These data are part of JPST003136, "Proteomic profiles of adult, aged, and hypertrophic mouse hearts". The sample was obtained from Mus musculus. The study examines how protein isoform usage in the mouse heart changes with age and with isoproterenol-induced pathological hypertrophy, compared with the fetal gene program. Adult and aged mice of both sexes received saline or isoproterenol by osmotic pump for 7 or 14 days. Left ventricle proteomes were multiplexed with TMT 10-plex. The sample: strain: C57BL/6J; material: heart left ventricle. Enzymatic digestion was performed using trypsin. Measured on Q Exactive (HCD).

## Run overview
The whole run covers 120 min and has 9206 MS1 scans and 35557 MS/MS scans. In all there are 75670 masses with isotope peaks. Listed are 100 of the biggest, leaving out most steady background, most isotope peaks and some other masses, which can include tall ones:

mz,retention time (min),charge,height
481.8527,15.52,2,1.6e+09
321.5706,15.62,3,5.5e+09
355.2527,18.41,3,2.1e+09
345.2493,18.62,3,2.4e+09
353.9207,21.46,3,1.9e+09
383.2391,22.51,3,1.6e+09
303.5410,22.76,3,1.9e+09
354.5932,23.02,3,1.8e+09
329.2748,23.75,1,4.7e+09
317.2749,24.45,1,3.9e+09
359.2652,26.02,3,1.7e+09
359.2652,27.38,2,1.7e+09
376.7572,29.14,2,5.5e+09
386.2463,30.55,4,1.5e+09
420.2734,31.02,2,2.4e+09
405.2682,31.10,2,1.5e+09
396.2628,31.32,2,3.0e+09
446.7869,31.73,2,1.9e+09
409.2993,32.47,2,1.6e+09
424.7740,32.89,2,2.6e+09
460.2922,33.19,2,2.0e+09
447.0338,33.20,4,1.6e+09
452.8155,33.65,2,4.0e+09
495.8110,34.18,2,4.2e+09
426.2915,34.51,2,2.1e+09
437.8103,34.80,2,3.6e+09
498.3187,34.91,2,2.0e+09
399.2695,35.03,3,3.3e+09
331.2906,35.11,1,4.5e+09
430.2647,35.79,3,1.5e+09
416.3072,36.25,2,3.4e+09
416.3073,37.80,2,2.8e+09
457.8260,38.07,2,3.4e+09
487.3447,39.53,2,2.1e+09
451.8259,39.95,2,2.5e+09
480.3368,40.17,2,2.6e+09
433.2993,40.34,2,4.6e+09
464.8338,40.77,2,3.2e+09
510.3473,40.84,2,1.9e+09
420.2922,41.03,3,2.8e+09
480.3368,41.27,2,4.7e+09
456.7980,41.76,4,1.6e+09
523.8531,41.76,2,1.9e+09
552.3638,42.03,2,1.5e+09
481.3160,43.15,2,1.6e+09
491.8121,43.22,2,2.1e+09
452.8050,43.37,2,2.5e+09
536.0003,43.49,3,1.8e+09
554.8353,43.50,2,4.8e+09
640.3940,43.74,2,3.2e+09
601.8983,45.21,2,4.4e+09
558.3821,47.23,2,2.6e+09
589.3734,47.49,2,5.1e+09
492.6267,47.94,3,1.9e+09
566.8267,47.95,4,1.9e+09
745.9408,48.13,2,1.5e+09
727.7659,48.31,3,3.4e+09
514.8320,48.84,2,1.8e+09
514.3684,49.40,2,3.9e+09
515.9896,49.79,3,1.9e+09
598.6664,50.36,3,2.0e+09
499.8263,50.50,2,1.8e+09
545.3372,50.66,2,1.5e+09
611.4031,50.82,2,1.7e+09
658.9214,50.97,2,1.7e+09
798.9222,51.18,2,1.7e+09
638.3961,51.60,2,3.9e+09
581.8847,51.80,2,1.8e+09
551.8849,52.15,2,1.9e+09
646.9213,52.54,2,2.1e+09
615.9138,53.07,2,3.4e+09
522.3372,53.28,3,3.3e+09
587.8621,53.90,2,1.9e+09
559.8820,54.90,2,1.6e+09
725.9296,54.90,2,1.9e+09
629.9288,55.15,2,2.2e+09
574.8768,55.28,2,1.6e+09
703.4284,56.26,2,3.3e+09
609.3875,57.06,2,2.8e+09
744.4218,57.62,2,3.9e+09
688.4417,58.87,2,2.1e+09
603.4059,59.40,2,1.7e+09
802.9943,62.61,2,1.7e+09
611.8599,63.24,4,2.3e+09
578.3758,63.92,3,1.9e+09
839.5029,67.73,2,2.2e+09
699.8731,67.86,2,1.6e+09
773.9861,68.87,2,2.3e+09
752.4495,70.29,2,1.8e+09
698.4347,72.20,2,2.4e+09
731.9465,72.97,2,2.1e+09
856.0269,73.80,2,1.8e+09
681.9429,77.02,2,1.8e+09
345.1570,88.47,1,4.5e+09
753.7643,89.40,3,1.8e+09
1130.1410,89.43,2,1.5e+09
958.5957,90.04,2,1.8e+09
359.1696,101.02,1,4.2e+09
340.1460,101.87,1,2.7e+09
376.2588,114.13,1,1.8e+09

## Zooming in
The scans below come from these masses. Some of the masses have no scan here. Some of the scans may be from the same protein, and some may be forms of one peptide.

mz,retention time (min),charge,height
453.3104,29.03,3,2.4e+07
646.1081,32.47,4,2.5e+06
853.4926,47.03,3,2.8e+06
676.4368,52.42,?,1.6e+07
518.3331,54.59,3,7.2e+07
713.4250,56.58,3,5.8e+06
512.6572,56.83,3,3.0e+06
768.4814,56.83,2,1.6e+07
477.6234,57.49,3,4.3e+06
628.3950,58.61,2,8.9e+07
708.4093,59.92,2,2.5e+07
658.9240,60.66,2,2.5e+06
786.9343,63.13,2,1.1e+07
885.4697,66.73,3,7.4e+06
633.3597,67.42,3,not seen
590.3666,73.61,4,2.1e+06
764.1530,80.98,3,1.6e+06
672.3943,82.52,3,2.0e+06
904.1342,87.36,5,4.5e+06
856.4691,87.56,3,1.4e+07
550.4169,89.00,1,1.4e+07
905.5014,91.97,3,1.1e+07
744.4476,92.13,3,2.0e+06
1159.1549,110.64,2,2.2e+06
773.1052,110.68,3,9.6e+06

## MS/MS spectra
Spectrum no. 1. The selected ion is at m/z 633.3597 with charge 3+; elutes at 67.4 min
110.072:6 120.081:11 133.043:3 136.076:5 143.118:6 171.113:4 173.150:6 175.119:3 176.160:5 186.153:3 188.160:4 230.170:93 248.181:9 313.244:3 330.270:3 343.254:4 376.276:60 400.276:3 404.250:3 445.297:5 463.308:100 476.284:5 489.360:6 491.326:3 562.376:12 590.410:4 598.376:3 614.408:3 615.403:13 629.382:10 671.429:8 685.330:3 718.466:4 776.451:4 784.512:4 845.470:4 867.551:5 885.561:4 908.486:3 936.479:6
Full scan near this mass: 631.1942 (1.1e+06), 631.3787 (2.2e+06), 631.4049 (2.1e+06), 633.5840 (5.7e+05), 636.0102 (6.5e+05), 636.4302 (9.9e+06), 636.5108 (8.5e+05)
Annotated peaks:
mz,ion
376.28,y1
489.36,y2
590.41,y3
718.47,y4
343.25,b1
629.38,b4
776.45,b5
936.48,b6
908.49,a6
120.08,imm F
133.04,imm C(cam)
230.17,whole tag
Potential peptides: {"[+229.1629]-LTGQFC[+57.0215]MIQTLK[+229.1629]": 0.99}
Protein: Popeye domain-containing protein 1 (Popdc1, Q9ES83)

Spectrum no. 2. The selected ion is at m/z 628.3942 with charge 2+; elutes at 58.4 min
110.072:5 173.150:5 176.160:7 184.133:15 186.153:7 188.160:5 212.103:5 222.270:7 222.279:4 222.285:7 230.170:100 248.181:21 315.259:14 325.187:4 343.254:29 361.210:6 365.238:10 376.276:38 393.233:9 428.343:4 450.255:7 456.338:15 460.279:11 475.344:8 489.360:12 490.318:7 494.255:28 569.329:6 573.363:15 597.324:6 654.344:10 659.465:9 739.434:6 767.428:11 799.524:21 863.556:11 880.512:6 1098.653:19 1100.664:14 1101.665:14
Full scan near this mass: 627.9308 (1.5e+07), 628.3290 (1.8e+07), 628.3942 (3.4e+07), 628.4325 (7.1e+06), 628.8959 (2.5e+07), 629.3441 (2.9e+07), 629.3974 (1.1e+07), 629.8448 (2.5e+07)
Annotated peaks:
mz,ion
376.28,y1
489.36,y2
659.47,y4
863.56,y6
393.23,b1
597.32,b3
767.43,b5
880.51,b6
365.24,a1
569.33,a3
739.43,a5
230.17,whole tag
Potential peptides: {"[+229.1629]-YFGLGLK[+229.1629]": 0.85}
Protein: Guanylate-binding protein 7 (Gbp7, Q91Z40)

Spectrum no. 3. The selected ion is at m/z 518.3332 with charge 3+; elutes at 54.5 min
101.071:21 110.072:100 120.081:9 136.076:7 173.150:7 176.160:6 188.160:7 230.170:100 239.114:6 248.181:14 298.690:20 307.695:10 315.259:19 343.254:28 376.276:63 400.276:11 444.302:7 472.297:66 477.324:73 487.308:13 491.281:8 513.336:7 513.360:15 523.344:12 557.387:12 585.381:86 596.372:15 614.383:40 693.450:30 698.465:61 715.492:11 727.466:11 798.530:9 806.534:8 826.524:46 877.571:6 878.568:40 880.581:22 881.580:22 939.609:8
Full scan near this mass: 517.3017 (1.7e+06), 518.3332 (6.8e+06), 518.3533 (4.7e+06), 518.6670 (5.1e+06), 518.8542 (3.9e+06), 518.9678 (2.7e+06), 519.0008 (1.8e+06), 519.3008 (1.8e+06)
Annotated peaks:
mz,ion
376.28,y1
477.32,y2
614.38,y3
307.70,y3++
727.47,y4
343.25,b1
472.30,b2
585.38,b3
698.47,b4
826.52,b5
939.61,b6
596.37,y3-H2O
298.69,y3-H2O++
315.26,a1
444.30,a2
557.39,a3
798.53,a5
239.11,int. HT
101.07,imm Q
110.07,imm H
230.17,whole tag
Potential peptides: {"[+229.1629]-LEILQIHTK[+229.1629]": 0.99}
Protein: Transitional endoplasmic reticulum ATPase (Vcp, Q01853)

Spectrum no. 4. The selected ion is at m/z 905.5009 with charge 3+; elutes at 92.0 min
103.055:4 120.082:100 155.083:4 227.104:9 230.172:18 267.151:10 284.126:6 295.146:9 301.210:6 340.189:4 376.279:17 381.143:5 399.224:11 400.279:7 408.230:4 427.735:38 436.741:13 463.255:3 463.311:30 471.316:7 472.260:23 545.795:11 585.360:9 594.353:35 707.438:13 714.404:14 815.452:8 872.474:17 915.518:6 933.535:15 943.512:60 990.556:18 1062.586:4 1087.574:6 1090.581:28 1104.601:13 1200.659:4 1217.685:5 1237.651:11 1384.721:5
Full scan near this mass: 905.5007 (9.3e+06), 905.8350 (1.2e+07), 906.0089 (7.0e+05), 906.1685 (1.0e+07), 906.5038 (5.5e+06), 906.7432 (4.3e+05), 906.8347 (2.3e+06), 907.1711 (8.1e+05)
Annotated peaks:
mz,ion
376.28,y1
463.31,y2
594.35,y3
707.44,y4
933.54,y6
990.56,y7
1104.60,y8
1217.69,y9
301.21,b1
400.28,b2
471.32,b3
585.36,b4
714.40,b5
815.45,b6
872.47,b7
943.51,b8
1090.58,b9
1237.65,b10
1384.72,b11
915.52,y6-H2O
1087.57,y8-NH3
1200.66,y9-NH3
1062.59,a9
155.08,int. GP
227.10,int. PE
267.15,int. FF-CO
284.13,int. GPE
295.15,int. FF
340.19,int. PEI
408.23,int. FFL
120.08,imm F
230.17,whole tag
Potential peptides: {"[+229.1629]-AVANETGAFFFLINGPEIMSK[+229.1629]": 0.90}
Protein: Transitional endoplasmic reticulum ATPase (Vcp, Q01853)

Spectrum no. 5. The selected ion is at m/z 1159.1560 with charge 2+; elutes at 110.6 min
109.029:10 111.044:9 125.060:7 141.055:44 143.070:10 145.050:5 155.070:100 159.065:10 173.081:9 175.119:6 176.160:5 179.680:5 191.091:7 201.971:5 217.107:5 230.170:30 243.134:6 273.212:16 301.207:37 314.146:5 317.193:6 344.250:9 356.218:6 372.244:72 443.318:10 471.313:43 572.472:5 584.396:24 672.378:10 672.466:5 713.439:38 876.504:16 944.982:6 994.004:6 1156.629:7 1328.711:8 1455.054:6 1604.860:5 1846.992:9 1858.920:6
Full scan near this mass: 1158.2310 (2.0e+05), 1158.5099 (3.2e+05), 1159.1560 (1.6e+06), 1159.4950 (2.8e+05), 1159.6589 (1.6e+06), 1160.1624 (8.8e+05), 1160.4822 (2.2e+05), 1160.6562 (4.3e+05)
Annotated peaks:
mz,ion
175.12,y1
317.19,y3
672.38,y7
1156.63,y11
1328.71,y13
1604.86,y15
1846.99,y17
301.21,b1
372.24,b2
471.31,b3
584.40,b4
713.44,b5
876.50,b6
273.21,a1
344.25,a2
443.32,a3
243.13,int. LE
314.15,int. AGNA
356.22,int. EIL
230.17,whole tag
Potential peptides: {"[+229.1629]-AAVLEYLTAEILELAGNAAR": 0.99}
Protein: Histone H2AX (H2ax, P27661) (or a close relative)

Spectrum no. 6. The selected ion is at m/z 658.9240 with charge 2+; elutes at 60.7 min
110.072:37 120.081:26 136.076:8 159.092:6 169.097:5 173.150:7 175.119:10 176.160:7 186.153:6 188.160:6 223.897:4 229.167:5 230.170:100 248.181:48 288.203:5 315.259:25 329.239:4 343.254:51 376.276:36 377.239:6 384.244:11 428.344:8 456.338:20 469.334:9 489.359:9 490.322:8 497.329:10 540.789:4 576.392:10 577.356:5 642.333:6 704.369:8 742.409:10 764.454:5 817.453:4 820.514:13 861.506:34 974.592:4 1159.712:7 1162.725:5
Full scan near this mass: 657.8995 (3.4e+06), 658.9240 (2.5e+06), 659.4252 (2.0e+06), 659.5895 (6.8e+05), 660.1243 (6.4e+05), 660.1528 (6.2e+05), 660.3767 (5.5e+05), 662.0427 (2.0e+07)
Annotated peaks:
mz,ion
376.28,y1
489.36,y2
576.39,y3
764.45,y5
861.51,y6
974.59,y7
343.25,b1
456.34,b2
315.26,a1
428.34,a2
230.17,whole tag
Potential peptides: {"[+229.1629]-LIPGMSIK[+229.1629]": 0.99}
Protein: Guanylate-binding protein 7 (Gbp7, Q91Z40)

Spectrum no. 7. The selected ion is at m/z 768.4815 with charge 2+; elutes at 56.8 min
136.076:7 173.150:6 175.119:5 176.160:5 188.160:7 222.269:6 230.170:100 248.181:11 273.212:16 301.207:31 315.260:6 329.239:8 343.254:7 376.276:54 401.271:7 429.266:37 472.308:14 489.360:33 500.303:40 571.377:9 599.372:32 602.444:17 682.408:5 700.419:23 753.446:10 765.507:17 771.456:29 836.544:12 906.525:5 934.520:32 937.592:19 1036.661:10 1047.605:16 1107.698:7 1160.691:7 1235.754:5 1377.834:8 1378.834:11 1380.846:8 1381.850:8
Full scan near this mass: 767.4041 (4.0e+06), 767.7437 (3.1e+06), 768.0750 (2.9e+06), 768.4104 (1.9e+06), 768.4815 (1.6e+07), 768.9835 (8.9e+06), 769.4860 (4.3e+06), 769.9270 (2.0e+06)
Annotated peaks:
mz,ion
376.28,y1
489.36,y2
602.44,y3
765.51,y4
836.54,y5
937.59,y6
1036.66,y7
1107.70,y8
1235.75,y9
301.21,b1
429.27,b2
500.30,b3
599.37,b4
700.42,b5
771.46,b6
934.52,b7
1047.61,b8
1160.69,b9
682.41,b5-H2O
753.45,b6-H2O
273.21,a1
401.27,a2
472.31,a3
571.38,a4
906.53,a7
136.08,imm Y
230.17,whole tag
Potential peptides: {"[+229.1629]-AQAVTAYIIK[+229.1629]": 0.99}
Protein: Protein phosphatase 1 regulatory subunit 3A (Ppp1r3a, Q99MR9)

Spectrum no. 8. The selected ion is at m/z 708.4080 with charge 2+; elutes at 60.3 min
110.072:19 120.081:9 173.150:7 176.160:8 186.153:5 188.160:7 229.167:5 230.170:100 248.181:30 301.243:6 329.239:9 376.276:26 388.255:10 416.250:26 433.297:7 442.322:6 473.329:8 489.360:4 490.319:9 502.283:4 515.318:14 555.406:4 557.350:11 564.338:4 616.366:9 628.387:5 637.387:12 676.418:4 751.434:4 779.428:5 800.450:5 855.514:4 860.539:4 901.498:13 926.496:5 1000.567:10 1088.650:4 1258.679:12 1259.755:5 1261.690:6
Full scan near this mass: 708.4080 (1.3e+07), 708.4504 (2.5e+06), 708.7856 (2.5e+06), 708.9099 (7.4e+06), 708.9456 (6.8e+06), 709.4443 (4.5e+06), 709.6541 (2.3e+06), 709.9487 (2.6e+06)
Annotated peaks:
mz,ion
376.28,y1
490.32,y2
637.39,y3
800.45,y4
901.50,y5
1000.57,y6
416.25,b1
515.32,b2
616.37,b3
779.43,b4
926.50,b5
388.26,a1
751.43,a4
120.08,imm F
230.17,whole tag
Potential peptides: {"[+229.1629]-WVTYFNK[+229.1629]": 0.99}
Protein: Cytochrome c oxidase subunit 5A, mitochondrial (Cox5a, P12787)

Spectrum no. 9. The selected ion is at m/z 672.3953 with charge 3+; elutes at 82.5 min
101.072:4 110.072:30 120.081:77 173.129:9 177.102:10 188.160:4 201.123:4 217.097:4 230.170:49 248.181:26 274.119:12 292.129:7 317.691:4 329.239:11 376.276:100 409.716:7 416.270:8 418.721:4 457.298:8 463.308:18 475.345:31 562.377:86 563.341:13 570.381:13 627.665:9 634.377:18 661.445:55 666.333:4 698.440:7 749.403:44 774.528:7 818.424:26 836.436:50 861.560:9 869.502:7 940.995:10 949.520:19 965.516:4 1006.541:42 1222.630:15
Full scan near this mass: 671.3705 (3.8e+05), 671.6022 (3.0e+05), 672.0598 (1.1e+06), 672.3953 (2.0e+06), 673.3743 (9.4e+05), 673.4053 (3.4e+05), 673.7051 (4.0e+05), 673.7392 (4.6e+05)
Annotated peaks:
mz,ion
376.28,y1
475.35,y2
562.38,y3
661.45,y4
774.53,y5
861.56,y6
329.24,b1
416.27,b2
563.34,b3
634.38,b4
749.40,b5
836.44,b6
949.52,b7
1006.54,b8
818.42,b6-H2O
1222.63,b10-H2O
173.13,int. SL-CO
201.12,int. SL
274.12,int. GFS-H2O
292.13,int. GFS
120.08,imm F
230.17,whole tag
Potential peptides: {"[+229.1629]-VSFADSLGFSLVSVK[+229.1629] selected as M+1": 0.99}
Protein: Protein phosphatase 1 regulatory subunit 3A (Ppp1r3a, Q99MR9)

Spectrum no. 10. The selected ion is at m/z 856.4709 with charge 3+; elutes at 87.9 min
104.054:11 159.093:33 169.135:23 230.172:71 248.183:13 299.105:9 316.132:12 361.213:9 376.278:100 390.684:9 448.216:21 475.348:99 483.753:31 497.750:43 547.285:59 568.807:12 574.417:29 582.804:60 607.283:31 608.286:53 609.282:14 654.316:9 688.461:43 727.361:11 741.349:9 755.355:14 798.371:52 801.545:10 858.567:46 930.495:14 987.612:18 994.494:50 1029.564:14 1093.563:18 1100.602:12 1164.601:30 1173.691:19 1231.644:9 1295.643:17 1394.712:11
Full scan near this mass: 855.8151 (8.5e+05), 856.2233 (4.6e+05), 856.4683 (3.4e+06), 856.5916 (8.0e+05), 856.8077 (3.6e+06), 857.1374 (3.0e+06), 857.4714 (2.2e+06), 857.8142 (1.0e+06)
Annotated peaks:
mz,ion
376.28,y1
475.35,y2
574.42,y3
688.46,y4
801.55,y5
858.57,y6
987.61,y7
1173.69,y8
654.32,b3
741.35,b4
798.37,b5
994.49,b7
1093.56,b8
1164.60,b9
1295.64,b10
1394.71,b11
930.50,b7-CH4SO
1029.56,b8-CH4SO
1100.60,b9-CH4SO
1231.64,b10-CH4SO
316.13,int. WE
104.05,imm M
159.09,imm W
230.17,whole tag
Potential peptides: {"[+229.1629]-YM[+15.9949]NSGPVVAMVWEGLNVVK[+229.1629]": 0.90}
Protein: Nucleoside diphosphate kinase (Nme1nme2, E9PZF0)

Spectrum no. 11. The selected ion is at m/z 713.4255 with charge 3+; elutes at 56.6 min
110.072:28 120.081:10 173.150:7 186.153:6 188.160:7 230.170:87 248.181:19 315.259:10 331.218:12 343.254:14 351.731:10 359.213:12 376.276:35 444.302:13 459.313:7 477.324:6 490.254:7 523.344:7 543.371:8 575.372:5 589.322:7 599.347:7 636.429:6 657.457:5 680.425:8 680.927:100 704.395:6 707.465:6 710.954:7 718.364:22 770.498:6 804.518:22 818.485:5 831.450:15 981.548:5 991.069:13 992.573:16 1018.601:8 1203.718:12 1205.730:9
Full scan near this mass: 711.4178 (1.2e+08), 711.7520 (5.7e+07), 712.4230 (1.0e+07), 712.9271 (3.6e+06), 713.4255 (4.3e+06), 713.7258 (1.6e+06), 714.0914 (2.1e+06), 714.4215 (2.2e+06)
Annotated peaks:
mz,ion
376.28,y1
523.34,y2
636.43,y3
707.47,y4
804.52,y5
710.95,y10++
359.21,b1
490.25,b2
589.32,b3
718.36,b4
831.45,b5
599.35,b8++
331.22,a1
110.07,imm H
120.08,imm F
230.17,whole tag
Potential peptides: {"[+229.1629]-EMVELPLRHPALFK[+229.1629]": 0.99}
Protein: Transitional endoplasmic reticulum ATPase (Vcp, Q01853)

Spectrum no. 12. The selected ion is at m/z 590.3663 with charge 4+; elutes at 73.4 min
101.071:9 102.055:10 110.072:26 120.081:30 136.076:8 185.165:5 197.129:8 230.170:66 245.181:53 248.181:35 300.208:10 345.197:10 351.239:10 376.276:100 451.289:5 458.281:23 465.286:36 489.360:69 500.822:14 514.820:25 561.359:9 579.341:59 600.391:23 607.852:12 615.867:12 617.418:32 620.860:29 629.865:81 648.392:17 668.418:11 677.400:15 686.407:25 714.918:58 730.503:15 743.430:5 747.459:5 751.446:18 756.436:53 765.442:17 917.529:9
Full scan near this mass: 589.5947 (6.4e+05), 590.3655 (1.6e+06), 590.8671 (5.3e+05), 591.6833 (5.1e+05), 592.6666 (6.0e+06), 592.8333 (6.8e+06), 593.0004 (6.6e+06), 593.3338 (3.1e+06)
Annotated peaks:
mz,ion
376.28,y1
489.36,y2
245.18,y2++
617.42,y3
730.50,y4
351.24,b2++
465.29,b4++
514.82,b5++
579.34,b6++
629.87,b7++
686.41,b8++
714.92,b9++
765.44,b10++
600.39,y3-NH3
620.86,b7-H2O++
677.40,b8-H2O++
756.44,b10-H2O++
101.07,imm Q
102.06,imm E
230.17,whole tag
Potential peptides: {"[+229.1629]-K[+229.1629]NPMVETLGTVLQLK[+229.1629]": 0.99}
Protein: Tyrosine-protein phosphatase non-receptor type 11 (Ptpn11, P35235)

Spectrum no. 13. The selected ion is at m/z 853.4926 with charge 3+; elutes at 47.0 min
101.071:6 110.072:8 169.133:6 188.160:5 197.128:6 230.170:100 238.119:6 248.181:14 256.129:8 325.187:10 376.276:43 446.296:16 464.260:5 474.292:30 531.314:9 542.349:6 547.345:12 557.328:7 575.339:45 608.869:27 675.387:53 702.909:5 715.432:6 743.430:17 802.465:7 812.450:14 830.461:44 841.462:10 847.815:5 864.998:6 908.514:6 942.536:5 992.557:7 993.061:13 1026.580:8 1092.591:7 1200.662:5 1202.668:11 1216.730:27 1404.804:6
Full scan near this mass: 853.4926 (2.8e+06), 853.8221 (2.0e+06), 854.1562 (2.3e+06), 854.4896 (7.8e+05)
Annotated peaks:
mz,ion
376.28,y1
675.39,y4
1216.73,y7
608.87,y7++
1404.80,y9
702.91,y9++
865.00,y12++
908.51,y13++
992.56,y15++
474.29,b2
575.34,b3
743.43,b5
830.46,b6
1026.58,b8
942.54,b14++
557.33,b3-H2O
812.45,b6-H2O
446.30,a2
547.35,a3
715.43,a5
802.47,a6
847.82,precursor-NH3+++
169.13,int. PV-CO
197.13,int. PV
238.12,int. PAS-H2O
256.13,int. PAS
325.19,int. PVQ
542.35,int. PSK[+229.1629]
841.46,int. PSK[+229.1629]PSD
101.07,imm Q
230.17,whole tag
993.06,y15++ M+1
Potential peptides: {"[+229.1629]-PFTPASPVQSTPSK[+229.1629]PSDK[+229.1629]": 0.90}
Protein: Calpastatin (Cast, P51125)

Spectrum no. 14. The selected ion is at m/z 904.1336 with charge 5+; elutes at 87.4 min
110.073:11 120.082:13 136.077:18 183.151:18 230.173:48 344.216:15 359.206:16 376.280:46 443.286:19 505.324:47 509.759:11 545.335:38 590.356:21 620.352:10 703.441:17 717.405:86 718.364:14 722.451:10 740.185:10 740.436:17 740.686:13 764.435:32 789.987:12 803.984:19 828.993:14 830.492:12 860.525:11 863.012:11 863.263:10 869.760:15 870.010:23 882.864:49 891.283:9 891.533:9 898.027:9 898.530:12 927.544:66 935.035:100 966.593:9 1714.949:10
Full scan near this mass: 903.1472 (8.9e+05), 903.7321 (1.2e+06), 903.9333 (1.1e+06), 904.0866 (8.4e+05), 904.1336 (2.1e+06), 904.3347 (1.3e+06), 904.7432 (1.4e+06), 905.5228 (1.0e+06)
Annotated peaks:
mz,ion
376.28,y1
505.32,y2
620.35,y3
717.41,y4
359.21,y4++
830.49,y5
927.54,y6
882.86,y21+++
344.22,b1
443.29,b2
590.36,b3
703.44,b4
764.44,b12++
935.04,b15++
120.08,imm F
136.08,imm Y
230.17,whole tag
Potential peptides: {"[+229.1629]-NVFIIGATNRPDIIDPAILRPGRLDQLIYIPLPDEK[+229.1629] selected as M+2": 0.85}
Protein: Transitional endoplasmic reticulum ATPase (Vcp, Q01853)

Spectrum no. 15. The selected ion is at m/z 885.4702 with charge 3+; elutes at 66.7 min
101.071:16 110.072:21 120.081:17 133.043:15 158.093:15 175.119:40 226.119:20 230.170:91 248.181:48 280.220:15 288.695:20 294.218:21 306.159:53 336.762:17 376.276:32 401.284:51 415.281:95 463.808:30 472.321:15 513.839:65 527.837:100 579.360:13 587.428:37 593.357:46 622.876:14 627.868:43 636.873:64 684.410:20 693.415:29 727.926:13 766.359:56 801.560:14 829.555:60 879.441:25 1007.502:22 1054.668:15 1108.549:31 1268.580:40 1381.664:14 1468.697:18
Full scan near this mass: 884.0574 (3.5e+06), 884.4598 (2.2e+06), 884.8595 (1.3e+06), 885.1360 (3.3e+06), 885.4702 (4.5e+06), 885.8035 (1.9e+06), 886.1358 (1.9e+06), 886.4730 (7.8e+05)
Annotated peaks:
mz,ion
175.12,y1
306.16,y2
766.36,y6
879.44,y7
1007.50,y8
1108.55,y9
1268.58,y10
1381.66,y11
1468.70,y12
587.43,b1
294.22,b1++
829.56,b3
415.28,b3++
463.81,b4++
1054.67,b5
527.84,b5++
593.36,b6++
636.87,b7++
693.42,b8++
158.09,y1-NH3
627.87,b7-H2O++
684.41,b8-H2O++
801.56,a3
226.12,int. PQ
101.07,imm Q
133.04,imm C(cam)
230.17,whole tag
Potential peptides: {"[+229.1629]-K[+229.1629]LEPQMSLC[+57.0215]TQISMLEMR selected as M+1": 0.99}
Protein: Popeye domain-containing protein 1 (Popdc1, Q9ES83)

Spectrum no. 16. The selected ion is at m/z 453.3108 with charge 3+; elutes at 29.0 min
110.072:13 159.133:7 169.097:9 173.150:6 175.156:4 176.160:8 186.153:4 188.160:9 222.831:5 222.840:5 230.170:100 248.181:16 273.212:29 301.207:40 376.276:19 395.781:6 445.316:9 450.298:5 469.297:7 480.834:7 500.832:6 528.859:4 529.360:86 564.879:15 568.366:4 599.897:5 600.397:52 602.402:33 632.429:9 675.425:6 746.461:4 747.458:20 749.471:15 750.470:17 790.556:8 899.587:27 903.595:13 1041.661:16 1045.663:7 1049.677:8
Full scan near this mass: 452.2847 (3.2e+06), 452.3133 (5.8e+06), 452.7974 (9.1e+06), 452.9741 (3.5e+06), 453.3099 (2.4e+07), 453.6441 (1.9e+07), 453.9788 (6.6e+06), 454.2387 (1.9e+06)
Annotated peaks:
mz,ion
376.28,y1
790.56,y3
395.78,y3++
445.32,y4++
480.83,y5++
529.36,y6++
301.21,b1
469.30,b3
568.37,b4
273.21,a1
230.17,whole tag
Potential peptides: {"[+229.1629]-APAVGK[+229.1629]K[+229.1629]": 0.99}
Protein: Histone H2AX (H2ax, P27661)

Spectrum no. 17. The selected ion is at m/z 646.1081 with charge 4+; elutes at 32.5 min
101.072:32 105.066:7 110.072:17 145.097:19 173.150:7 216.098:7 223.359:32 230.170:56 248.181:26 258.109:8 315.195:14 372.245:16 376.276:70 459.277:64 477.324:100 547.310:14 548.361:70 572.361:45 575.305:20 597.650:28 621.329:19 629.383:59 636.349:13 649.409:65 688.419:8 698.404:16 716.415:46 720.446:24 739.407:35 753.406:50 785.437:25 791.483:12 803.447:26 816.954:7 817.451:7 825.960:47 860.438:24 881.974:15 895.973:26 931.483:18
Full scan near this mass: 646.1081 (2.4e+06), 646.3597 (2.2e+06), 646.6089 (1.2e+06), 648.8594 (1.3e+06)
Annotated peaks:
mz,ion
376.28,y1
477.32,y2
548.36,y3
649.41,y4
720.45,y5
791.48,y6
825.96,y14++
372.25,b2
459.28,b3
572.36,b4
629.38,b5
716.42,b6
803.45,b7
636.35,b11++
753.41,b13++
895.97,b16++
597.65,b16+++
931.48,b17++
621.33,b17+++
816.95,y14-H2O++
817.45,y14-NH3++
698.40,b6-H2O
785.44,b7-H2O
688.42,a6
216.10,int. SQ
258.11,int. GEA
575.31,int. PSRPH
101.07,imm Q
110.07,imm H
230.17,whole tag
Potential peptides: {"[+229.1629]-AASLGSSQPSRPHVGEAATATK[+229.1629]": 0.99}
Protein: Calpastatin (Cast, P51125)

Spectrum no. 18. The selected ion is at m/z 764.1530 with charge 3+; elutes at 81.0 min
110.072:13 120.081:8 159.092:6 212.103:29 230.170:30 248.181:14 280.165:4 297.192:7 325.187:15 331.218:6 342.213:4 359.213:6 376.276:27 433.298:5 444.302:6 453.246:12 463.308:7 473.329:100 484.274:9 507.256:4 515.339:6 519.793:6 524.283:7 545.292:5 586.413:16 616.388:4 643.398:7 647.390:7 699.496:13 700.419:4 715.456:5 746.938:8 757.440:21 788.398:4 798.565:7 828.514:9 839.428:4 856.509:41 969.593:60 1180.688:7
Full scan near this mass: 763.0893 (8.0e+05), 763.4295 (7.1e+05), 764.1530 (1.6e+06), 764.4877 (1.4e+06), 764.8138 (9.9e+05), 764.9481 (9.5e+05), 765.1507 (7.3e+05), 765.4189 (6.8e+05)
Annotated peaks:
mz,ion
376.28,y1
473.33,y2
586.41,y3
699.50,y4
798.57,y5
331.22,b1
444.30,b2
515.34,b3
643.40,b4
700.42,b5
757.44,b6
856.51,b7
969.59,b8
1180.69,b10
828.51,a7
212.10,int. PN
325.19,int. LPN
453.25,int. PNIQ
524.28,int. PNIQA
230.17,whole tag
Potential peptides: {"[+229.1629]-TIAQGGVLPNIQAVLLPK[+229.1629]": 0.90}
Protein: Histone H2AX (H2ax, P27661) (or a close relative)

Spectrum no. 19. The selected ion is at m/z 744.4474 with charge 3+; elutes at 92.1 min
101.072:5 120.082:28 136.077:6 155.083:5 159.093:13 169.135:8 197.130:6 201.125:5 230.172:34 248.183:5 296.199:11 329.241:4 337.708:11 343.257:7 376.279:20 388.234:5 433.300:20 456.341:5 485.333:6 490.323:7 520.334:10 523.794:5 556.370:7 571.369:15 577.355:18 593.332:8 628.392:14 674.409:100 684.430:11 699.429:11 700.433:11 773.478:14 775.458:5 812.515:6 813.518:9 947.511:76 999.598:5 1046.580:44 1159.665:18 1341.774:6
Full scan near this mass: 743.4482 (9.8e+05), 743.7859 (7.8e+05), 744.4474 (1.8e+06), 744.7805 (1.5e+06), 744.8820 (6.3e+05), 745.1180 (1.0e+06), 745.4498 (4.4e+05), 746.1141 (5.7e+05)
Annotated peaks:
mz,ion
376.28,y1
433.30,y2
520.33,y3
577.36,y4
674.41,y5
337.71,y5++
773.48,y6
700.43,y12++
343.26,b1
456.34,b2
571.37,b3
628.39,b4
775.46,b5
947.51,b7
1046.58,b8
1159.67,b9
1341.77,b11-H2O
155.08,int. PG
169.14,int. VP-CO
197.13,int. VP
201.13,int. IS
296.20,int. VVP
120.08,imm F
230.17,whole tag
Potential peptides: {"[+229.1629]-ILDGFGDVLISVVPGSGK[+229.1629]": 0.90}
Protein: Guanylate-binding protein 7 (Gbp7, Q91Z40)

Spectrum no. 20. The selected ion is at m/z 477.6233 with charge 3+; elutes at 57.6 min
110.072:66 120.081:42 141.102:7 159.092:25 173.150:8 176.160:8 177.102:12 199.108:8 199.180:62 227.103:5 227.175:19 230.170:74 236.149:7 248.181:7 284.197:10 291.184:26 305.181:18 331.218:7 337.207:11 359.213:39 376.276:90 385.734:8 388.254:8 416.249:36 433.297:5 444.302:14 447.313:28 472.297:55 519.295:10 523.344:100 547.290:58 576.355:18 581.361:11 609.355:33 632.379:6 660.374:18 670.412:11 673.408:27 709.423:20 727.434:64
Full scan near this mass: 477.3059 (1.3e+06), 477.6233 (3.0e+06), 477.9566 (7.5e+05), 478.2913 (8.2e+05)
Annotated peaks:
mz,ion
376.28,y1
523.34,y2
709.42,y3
359.21,b1
472.30,b2
609.36,b3
305.18,b3++
519.30,b6-H2O++
331.22,a1
444.30,a2
581.36,a3
110.07,imm H
120.08,imm F
159.09,imm W
230.17,whole tag
Potential peptides: {"[+229.1629]-EIHLWFK[+229.1629]": 0.99}
Protein: Nucleoside diphosphate kinase (Nme1nme2, E9PZF0)

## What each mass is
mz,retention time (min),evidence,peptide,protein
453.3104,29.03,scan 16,[+229.1629]-APAVGK[+229.1629]K[+229.1629],H2ax
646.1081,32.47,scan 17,[+229.1629]-AASLGSSQPSRPHVGEAATATK[+229.1629],Cast
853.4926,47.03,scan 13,[+229.1629]-PFTPASPVQSTPSK[+229.1629]PSDK[+229.1629],Cast
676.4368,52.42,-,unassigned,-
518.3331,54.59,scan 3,[+229.1629]-LEILQIHTK[+229.1629],Vcp
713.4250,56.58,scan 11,[+229.1629]-EMVELPLRHPALFK[+229.1629],Vcp
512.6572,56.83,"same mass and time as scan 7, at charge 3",[+229.1629]-AQAVTAYIIK[+229.1629],Ppp1r3a
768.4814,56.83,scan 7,[+229.1629]-AQAVTAYIIK[+229.1629],Ppp1r3a
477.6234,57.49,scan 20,[+229.1629]-EIHLWFK[+229.1629],Nme1nme2
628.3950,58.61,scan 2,[+229.1629]-YFGLGLK[+229.1629],Gbp7
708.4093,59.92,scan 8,[+229.1629]-WVTYFNK[+229.1629],Cox5a
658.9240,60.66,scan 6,[+229.1629]-LIPGMSIK[+229.1629],Gbp7
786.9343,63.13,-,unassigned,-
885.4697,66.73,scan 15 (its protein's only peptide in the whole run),[+229.1629]-K[+229.1629]LEPQMSLC[+57.0215]TQISMLEMR selected as M+1,Popdc1 (rests on one peptide)
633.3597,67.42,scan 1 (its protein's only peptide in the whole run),[+229.1629]-LTGQFC[+57.0215]MIQTLK[+229.1629],Popdc1 (rests on one peptide)
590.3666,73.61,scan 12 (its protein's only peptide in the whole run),[+229.1629]-K[+229.1629]NPMVETLGTVLQLK[+229.1629],Ptpn11 (rests on one peptide)
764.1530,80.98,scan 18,[+229.1629]-TIAQGGVLPNIQAVLLPK[+229.1629],H2ax (or a close relative)
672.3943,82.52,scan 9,[+229.1629]-VSFADSLGFSLVSVK[+229.1629] selected as M+1,Ppp1r3a
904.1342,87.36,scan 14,[+229.1629]-NVFIIGATNRPDIIDPAILRPGRLDQLIYIPLPDEK[+229.1629] selected as M+2,Vcp
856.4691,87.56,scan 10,[+229.1629]-YM[+15.9949]NSGPVVAMVWEGLNVVK[+229.1629],Nme1nme2
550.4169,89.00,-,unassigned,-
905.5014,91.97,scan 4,[+229.1629]-AVANETGAFFFLINGPEIMSK[+229.1629],Vcp
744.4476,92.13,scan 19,[+229.1629]-ILDGFGDVLISVVPGSGK[+229.1629],Gbp7
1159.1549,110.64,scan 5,[+229.1629]-AAVLEYLTAEILELAGNAAR,H2ax (or a close relative)
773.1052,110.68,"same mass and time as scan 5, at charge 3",[+229.1629]-AAVLEYLTAEILELAGNAAR,H2ax (or a close relative)

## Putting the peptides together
- Scans 1 and 15: 2 peptides of Popeye domain-containing protein 1 (Popdc1, Q9ES83). These scans cover residues 145-156 and 276-293 of its 358 residues.
- Scans 2, 6 and 19: 3 peptides of Guanylate-binding protein 7 (Gbp7, Q91Z40). These scans cover residues 206-213 and 596-620 of its 638 residues.
- Scans 3, 4, 11 and 14: 4 peptides of Transitional endoplasmic reticulum ATPase (Vcp, Q01853). These scans cover residues 218-231, 257-277, 378-386 and 616-651 of its 806 residues.
- Scans 5, 16 and 18: 3 peptides of Histone H2AX (H2ax, P27661). These scans cover residues 53-72, 102-119 and 129-135 of its 143 residues. 2 of the peptides could also come from a close relative.
- Scans 7 and 9: 2 peptides of Protein phosphatase 1 regulatory subunit 3A (Ppp1r3a, Q99MR9). These scans cover residues 66-80 and 702-711 of its 1089 residues.
- Scans 10 and 20: 2 peptides of Nucleoside diphosphate kinase (Nme1nme2, E9PZF0). These scans cover residues 182-200 and 244-250 of its 267 residues.
- Scans 13 and 17: 2 peptides of Calpastatin (Cast, P51125). These scans cover residues 49-70 and 214-231 of its 788 residues.